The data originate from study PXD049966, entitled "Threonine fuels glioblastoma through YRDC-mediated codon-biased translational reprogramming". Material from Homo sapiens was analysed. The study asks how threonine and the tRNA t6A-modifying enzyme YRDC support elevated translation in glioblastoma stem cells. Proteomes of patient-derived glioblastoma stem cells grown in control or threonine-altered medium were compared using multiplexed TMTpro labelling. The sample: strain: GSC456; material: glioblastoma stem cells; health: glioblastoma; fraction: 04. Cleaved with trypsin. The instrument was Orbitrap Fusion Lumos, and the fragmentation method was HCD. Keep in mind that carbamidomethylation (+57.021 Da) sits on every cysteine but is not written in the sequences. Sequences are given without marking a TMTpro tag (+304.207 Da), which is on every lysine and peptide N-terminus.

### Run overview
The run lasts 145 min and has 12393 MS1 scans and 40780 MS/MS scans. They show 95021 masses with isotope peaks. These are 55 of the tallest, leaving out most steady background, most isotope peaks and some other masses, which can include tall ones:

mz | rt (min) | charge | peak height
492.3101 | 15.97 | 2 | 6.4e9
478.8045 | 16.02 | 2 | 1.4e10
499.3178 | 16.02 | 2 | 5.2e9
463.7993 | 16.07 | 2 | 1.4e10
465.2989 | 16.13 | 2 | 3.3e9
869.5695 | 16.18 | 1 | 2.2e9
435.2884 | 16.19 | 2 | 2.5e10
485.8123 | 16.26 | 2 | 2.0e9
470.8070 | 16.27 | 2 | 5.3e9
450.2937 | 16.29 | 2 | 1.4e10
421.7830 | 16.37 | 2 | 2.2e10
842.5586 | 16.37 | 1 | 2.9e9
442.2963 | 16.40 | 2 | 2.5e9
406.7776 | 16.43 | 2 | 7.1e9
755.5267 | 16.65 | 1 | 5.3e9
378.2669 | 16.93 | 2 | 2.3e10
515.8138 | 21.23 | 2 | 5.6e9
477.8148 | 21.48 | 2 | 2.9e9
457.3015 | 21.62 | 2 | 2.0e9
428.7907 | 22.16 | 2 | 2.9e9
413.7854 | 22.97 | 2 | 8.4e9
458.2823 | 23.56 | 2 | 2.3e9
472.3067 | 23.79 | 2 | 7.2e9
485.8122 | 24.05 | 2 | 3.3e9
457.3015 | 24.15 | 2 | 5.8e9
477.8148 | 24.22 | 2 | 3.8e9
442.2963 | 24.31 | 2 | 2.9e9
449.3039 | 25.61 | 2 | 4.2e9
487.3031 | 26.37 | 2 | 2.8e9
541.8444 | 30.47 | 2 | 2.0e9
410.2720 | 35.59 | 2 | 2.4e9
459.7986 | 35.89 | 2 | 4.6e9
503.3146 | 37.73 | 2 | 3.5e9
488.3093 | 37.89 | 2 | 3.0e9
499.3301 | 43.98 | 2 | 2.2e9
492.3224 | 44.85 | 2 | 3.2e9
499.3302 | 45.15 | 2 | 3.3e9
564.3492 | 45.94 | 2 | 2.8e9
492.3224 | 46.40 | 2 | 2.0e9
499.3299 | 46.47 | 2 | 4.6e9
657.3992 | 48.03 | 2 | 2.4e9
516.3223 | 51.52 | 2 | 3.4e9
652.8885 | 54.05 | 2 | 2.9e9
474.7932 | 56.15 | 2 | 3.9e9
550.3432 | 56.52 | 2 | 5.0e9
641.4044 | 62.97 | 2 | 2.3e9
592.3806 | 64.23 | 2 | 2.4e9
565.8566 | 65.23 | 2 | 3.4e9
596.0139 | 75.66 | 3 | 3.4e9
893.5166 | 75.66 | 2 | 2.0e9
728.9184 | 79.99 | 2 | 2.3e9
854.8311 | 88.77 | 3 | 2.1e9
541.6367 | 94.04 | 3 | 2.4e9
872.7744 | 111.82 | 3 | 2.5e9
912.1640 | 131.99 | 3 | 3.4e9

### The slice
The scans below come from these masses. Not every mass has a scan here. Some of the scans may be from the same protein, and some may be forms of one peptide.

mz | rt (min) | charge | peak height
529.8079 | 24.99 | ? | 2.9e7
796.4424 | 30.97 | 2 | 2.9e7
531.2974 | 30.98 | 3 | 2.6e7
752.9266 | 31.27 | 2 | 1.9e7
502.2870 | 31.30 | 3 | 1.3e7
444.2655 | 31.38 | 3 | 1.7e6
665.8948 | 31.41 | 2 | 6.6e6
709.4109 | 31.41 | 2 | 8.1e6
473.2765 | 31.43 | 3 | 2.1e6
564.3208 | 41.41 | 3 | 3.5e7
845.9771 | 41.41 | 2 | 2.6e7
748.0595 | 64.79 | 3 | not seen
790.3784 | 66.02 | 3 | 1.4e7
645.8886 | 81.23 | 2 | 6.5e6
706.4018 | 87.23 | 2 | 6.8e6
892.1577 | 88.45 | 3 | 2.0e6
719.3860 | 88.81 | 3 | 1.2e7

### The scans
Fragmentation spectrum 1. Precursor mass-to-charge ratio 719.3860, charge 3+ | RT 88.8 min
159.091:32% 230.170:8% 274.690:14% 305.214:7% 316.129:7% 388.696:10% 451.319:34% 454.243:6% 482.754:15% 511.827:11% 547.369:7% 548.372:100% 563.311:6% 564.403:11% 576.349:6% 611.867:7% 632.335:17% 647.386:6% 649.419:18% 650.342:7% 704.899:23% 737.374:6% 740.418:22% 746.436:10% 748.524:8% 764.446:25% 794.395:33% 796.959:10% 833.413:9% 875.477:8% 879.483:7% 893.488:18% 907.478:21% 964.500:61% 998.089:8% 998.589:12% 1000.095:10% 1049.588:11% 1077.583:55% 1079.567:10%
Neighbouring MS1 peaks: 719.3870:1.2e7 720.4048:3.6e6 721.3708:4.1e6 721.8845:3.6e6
Candidates, best first:
1. SGGGSSGLGLWEDTPK (confidence 0.99)
Protein: GRB10-interacting GYF protein 1 (GIGYF1, O75420)
Fragment assignments: y2 548.37, b9 964.50, b10 1077.58, y1 451.32, b7 794.40, immonium W 159.09, y4 764.45, b8 907.48, y5 893.49, y3 649.42, b5-18 632.34, y2^2 274.69, a10 1049.59, y6 1079.57, y4-18 746.44, y5-18 875.48, cleaved tag 305.21, b5 650.34, int. WE 316.13, a8 879.48, b6 737.37, b4 563.31

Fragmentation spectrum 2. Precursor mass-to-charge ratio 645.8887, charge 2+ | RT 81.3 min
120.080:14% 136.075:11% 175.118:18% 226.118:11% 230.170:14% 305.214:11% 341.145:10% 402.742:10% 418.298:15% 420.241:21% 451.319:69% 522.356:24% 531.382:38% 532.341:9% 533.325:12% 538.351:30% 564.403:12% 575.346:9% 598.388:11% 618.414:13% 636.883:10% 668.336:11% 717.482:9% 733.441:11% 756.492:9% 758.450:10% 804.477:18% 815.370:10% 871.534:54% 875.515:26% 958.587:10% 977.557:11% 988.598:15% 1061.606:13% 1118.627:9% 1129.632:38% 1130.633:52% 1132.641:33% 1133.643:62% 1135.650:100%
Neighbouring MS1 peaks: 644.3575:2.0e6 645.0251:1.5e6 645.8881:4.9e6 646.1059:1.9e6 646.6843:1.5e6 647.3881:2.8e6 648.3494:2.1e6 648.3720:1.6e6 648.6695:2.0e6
Candidates, best first:
1. DISLAALQR (confidence 0.99)
Protein: mRNA-decapping enzyme 1B (DCP1B, Q8IZD4)
Fragment assignments: y8 871.53, b6 875.52, b1 420.24, y1 175.12, b5 804.48, b7 988.60, b2 533.33, b4 733.44, cleaved tag 305.21, parent-18^2 636.88, y7 758.45

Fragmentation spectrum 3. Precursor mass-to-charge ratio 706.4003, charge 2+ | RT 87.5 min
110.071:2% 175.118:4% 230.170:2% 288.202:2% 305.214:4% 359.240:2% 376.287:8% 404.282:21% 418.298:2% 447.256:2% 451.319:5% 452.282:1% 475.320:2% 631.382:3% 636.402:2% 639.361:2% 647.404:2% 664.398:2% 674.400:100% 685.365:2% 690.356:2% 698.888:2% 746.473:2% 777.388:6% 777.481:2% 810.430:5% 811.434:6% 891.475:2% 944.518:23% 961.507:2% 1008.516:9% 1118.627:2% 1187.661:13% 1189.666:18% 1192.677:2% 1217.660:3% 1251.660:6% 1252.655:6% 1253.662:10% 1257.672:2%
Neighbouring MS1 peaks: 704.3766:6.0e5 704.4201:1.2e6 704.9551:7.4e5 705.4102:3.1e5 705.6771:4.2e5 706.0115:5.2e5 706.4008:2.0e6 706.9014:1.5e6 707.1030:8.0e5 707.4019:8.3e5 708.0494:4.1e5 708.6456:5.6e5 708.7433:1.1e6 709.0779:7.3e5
Candidates, best first:
1. VPYLM[Oxidation]EAIR (confidence 0.99)
Protein: Hydroxyacyl-coenzyme A dehydrogenase, mitochondrial (HADH, Q16836)
Fragment assignments: parent-64^2 674.40, y8-64 944.52, b1 404.28, y8 1008.52, a1 376.29, cleaved tag 305.21, y1 175.12, b4 777.48, b3 664.40, y3 359.24, a3 636.40, y2 288.20

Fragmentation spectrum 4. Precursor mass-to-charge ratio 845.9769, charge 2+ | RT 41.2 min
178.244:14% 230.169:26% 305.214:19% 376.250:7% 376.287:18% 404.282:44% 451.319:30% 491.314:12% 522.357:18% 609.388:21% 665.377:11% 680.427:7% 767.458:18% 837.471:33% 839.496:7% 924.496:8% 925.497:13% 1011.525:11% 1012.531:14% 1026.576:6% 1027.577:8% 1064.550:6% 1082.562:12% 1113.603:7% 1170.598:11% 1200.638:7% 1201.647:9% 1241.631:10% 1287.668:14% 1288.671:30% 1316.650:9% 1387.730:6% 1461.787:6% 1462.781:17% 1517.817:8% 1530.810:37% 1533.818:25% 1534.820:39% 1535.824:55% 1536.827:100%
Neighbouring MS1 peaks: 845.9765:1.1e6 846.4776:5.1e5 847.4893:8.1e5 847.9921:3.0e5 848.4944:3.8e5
Candidates, best first:
1. VSSSSTASASAK (confidence 0.99)
Protein: Hydroxyacyl-coenzyme A dehydrogenase, mitochondrial (HADH, Q16836)
Fragment assignments: b1 404.28, y1 451.32, y3 609.39, cleaved tag 305.21, y5 767.46, a1 376.29, y2 522.36, y11 1287.67, b8 iso1 1012.53, b9 1082.56, b2 491.31, b8 1011.53, b4 665.38, y10 iso1 1201.65, b7 924.50, y8 iso1 1027.58, y9 1113.60, y4 680.43, y10 1200.64, b9-18 1064.55, y8 1026.58

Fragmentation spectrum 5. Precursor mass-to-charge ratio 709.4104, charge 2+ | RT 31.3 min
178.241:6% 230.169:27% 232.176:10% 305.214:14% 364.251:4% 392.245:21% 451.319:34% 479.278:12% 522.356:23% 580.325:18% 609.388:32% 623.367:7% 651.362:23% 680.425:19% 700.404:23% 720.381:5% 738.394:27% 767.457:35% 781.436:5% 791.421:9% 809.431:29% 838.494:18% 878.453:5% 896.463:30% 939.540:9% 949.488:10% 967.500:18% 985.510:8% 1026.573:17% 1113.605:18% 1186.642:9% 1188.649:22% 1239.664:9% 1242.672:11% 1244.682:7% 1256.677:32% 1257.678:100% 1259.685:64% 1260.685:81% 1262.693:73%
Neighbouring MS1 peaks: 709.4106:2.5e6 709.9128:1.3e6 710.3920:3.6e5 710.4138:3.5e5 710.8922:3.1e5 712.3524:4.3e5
Relative to scan 4, this peptide measures about 273.13 Da lighter. Shared peaks include scan 4's y1, y2, y3, y4, y5 and y8. Moved by the same mass: that scan's b4 to 392.25 (b1 here), b7 to 651.36 (b4 here), b8 to 738.39 (b5 here), b9 to 809.43 (b6 here).
Candidates, best first:
1. SSTASASAK (confidence 0.99)
Protein: Hydroxyacyl-coenzyme A dehydrogenase, mitochondrial (HADH, Q16836)
Fragment assignments: y5 767.46, y1 451.32, y3 609.39, b7 896.46, b6 809.43, b5 738.39, b4 651.36, y2 522.36, parent-18^2 700.40, b1 392.25, y4 680.43, b8 967.50, y6 838.49, b3 580.33, y8 1026.57, cleaved tag 305.21, b2 479.28, b8-18 949.49, y7 939.54, b6-18 791.42, a4 623.37, b7-18 878.45, b5-18 720.38, a6 781.44, a1 364.25

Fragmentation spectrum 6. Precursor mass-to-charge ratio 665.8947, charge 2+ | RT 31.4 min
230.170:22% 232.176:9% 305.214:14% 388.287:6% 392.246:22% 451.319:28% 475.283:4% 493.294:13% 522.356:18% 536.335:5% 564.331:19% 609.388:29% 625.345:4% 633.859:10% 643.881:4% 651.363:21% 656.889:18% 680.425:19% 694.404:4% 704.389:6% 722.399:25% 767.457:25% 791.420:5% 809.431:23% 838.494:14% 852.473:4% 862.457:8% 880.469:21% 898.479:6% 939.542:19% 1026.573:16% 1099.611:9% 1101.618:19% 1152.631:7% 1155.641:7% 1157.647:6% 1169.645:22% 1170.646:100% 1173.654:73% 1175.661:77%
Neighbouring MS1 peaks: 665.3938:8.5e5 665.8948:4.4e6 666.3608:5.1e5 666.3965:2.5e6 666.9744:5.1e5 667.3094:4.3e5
Compared with scan 5, this peptide measures about 87.03 Da lighter. The two peak together, so the shorter may have broken off the longer in the ion source. The peaks in common include scan 5's b1, y1, y2, y3, y4, y5, y6 and y7. Shifted by that mass: that scan's b3 to 493.29 (b2 here), b4 to 564.33 (b3 here), b5 to 651.36 (b4 here), b6 to 722.40 (b5 here), b7 to 809.43 (b6 here).
Candidates, best first:
1. STASASAK (confidence 0.99)
Protein: Hydroxyacyl-coenzyme A dehydrogenase, mitochondrial (HADH, Q16836)
Fragment assignments: y3 609.39, y1 451.32, b5 722.40, y5 767.46, b6 809.43, b1 392.25, b4 651.36, b7 880.47, y7 939.54, b3 564.33, y4 680.43, parent-18^2 656.89, y2 522.36, y6 838.49, cleaved tag 305.21, b2 493.29, b7-18 862.46, b5-18 704.39, b6-18 791.42, a3 536.34, a7 852.47, a5 694.40, b2-18 475.28

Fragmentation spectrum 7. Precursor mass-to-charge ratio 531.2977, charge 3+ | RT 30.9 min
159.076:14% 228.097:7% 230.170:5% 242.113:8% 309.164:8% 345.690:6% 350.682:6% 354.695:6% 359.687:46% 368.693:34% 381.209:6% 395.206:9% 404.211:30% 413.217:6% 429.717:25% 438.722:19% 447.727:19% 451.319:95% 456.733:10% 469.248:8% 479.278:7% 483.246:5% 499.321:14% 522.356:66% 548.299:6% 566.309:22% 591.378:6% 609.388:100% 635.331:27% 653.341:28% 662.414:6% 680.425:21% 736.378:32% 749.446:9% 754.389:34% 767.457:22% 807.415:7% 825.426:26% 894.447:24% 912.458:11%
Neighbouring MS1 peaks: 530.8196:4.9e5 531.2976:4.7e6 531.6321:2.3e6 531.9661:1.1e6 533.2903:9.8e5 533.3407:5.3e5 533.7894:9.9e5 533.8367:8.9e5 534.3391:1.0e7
Against scan 4, the neutral mass is about 99.07 Da lighter. The peaks in common include scan 4's y1, y2, y3, y4 and y5. Shifted by that mass: that scan's b4 to 566.31 (b3 here), b7 to 825.43 (b6 here), b8 to 912.46 (b7 here).
Candidates, best first:
1. SSSSTASASAK (confidence 0.99)
Protein: Hydroxyacyl-coenzyme A dehydrogenase, mitochondrial (HADH, Q16836)
Fragment assignments: y3 609.39, y1 451.32, y2 522.36, b5 754.39, b5-18 736.38, b4 653.34, b4-18 635.33, b6 825.43, b7-18 894.45, y5 767.46, b3 566.31, y4 680.43, int. AS 159.08, b7 912.46, y5-18 749.45, b6-18 807.42, b2 479.28, y4-18 662.41, b3-18 548.30, y3-18 591.38

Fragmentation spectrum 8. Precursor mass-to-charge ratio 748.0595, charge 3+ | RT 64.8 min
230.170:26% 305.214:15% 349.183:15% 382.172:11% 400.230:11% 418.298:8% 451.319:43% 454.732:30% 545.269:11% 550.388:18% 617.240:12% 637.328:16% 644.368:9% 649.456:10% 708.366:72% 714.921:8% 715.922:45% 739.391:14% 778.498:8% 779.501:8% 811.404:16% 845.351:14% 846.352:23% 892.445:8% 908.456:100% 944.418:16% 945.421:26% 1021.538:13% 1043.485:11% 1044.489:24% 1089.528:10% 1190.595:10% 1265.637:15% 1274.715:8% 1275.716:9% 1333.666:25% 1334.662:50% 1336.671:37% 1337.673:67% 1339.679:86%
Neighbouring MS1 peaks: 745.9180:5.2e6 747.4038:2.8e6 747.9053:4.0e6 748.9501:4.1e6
Candidates, best first:
1. M[Oxidation]GQAPSQSLLPPAQDQPR selected as M+1 (confidence 0.90)
Protein: Serine/arginine repetitive matrix protein 2 (SRRM2, Q9UQ35)
Fragment assignments: y8 908.46, b4 708.37, y8^2 454.73, y7 811.40, b3 637.33, cleaved tag 305.21, y9 1021.54, y3 400.23, b8-18 1089.53, b4-64 644.37, b6 892.45

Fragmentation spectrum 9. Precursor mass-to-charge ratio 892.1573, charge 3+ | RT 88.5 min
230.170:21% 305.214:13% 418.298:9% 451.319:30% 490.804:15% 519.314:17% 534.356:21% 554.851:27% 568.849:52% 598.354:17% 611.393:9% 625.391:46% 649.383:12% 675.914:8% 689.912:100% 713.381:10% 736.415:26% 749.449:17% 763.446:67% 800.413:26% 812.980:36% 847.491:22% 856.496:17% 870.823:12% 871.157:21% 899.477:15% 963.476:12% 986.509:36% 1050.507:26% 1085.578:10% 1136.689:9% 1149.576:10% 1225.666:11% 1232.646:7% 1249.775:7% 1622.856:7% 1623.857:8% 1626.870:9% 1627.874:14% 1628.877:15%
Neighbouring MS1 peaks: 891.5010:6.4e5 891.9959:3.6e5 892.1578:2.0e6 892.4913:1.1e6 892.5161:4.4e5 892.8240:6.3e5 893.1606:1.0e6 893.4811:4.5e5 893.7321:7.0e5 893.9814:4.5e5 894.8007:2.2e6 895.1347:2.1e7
Candidates, best first:
1. KNEGVIEFVSYSDM[Oxidation]K (confidence 0.99)
Protein: Serine/arginine-rich splicing factor 4 (SRSF4, Q08170)
Fragment assignments: b7^2 689.91, b8^2 763.45, b5^2 568.85, b6^2 625.39, y6-64 986.51, b9^2 812.98, y1 451.32, y4-64 736.42, y4 800.41, y6 1050.51, b10-18^2 847.49, parent-64^3 iso1 871.16, y2-64 534.36, b10^2 856.50, b4^2 519.31, y2 598.35, b3^2 490.80, y5-64 899.48, cleaved tag 305.21, y5 963.48, parent-64^3 870.82, y3-64 649.38, y7-64 1085.58, y3 713.38, y7 1149.58, b5 1136.69, y8-64 1232.65, b6 1249.78

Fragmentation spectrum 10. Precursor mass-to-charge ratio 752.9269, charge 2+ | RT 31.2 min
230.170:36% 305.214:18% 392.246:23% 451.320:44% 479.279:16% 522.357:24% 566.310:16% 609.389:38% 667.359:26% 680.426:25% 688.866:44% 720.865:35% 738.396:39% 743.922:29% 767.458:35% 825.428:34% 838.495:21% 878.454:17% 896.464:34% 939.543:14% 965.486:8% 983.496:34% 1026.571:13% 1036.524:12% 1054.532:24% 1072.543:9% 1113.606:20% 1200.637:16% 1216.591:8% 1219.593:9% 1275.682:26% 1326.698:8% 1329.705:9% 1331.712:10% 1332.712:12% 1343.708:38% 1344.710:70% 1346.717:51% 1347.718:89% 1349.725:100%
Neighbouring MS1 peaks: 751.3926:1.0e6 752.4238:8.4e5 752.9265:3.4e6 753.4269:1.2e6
Compared with scan 7, the neutral mass is about 87.03 Da lighter. Shared peaks include scan 7's b2, b3, y1, y2, y3, y4 and y5. Moved by the same mass: scan 7's b5 to 667.36 (b4 here), b6 to 738.40 (b5 here), b7 to 825.43 (b6 here).
Candidates, best first:
1. SSSTASASAK (confidence 0.99)
Protein: Hydroxyacyl-coenzyme A dehydrogenase, mitochondrial (HADH, Q16836)
Fragment assignments: y1 451.32, b5 738.40, y3 609.39, y5 767.46, b8 983.50, b7 896.46, b6 825.43, parent-18^2 743.92, b4 667.36, y4 680.43, b9 1054.53, y2 522.36, b1 392.25, y6 838.50, y9 1113.61, cleaved tag 305.21, b7-18 878.45, b3 566.31, b2 479.28, y7 939.54, y8 1026.57, b9-18 1036.52, b8-18 965.49

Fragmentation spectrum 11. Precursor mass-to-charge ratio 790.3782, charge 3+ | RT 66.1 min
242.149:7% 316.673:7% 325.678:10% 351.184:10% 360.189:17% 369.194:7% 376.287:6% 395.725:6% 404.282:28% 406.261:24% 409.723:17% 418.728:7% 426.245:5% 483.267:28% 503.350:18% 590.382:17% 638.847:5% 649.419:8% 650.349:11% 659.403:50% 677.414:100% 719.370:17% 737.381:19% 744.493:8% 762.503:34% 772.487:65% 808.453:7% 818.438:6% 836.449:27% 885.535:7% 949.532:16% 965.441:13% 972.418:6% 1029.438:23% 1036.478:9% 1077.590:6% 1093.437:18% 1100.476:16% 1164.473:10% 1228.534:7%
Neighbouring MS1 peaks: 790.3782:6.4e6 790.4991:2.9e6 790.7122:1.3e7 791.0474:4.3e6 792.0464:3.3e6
Candidates, best first:
1. TPM[Oxidation]SVLQQAGGSM[Dioxidation]MDGPGPR (confidence 0.45)
2. TPM[Oxidation]SVLQQAGGSMM[Dioxidation]DGPGPR (confidence 0.45)
Protein: Serine/arginine repetitive matrix protein 2 (SRRM2, Q9UQ35)
Fragment assignments under the best match: y5 483.27, b5 836.45, b1 406.26, b4 737.38, y11 1093.44, b4-18 719.37, b6 949.53, b3 650.35, y12 1164.47, a5 808.45, b6-64 885.54, b7 1077.59, b5-18 818.44, y4 426.25

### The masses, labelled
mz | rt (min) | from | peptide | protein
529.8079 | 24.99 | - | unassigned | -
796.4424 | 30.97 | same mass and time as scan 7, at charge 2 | SSSSTASASAK | HADH
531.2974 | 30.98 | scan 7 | SSSSTASASAK | HADH
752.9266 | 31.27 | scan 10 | SSSTASASAK | HADH
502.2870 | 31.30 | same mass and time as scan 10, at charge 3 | SSSTASASAK | HADH
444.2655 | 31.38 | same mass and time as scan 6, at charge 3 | STASASAK | HADH
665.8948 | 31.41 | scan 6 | STASASAK | HADH
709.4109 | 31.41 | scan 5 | SSTASASAK | HADH
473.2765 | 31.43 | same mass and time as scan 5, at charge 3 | SSTASASAK | HADH
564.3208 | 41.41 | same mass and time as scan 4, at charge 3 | VSSSSTASASAK | HADH
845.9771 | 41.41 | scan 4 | VSSSSTASASAK | HADH
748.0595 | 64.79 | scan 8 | M[Oxidation]GQAPSQSLLPPAQDQPR selected as M+1 | SRRM2
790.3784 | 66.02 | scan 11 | TPM[Oxidation]SVLQQAGGSM[Dioxidation]MDGPGPR (site uncertain) | SRRM2
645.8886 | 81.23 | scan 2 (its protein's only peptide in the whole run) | DISLAALQR | DCP1B (rests on one peptide)
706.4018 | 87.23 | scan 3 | VPYLM[Oxidation]EAIR | HADH
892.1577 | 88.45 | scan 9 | KNEGVIEFVSYSDM[Oxidation]K | SRSF4
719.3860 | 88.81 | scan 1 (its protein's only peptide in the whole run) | SGGGSSGLGLWEDTPK | GIGYF1 (rests on one peptide)

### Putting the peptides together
- Scans 3, 4, 5, 6, 7 and 10: 6 peptides of Hydroxyacyl-coenzyme A dehydrogenase, mitochondrial (HADH, Q16836). These scans cover residues 12-23 and 224-232 of its 314 residues.
- Scans 8 and 11: 2 peptides of Serine/arginine repetitive matrix protein 2 (SRRM2, Q9UQ35). These scans cover residues 2144-2163 and 2431-2448 of its 2752 residues.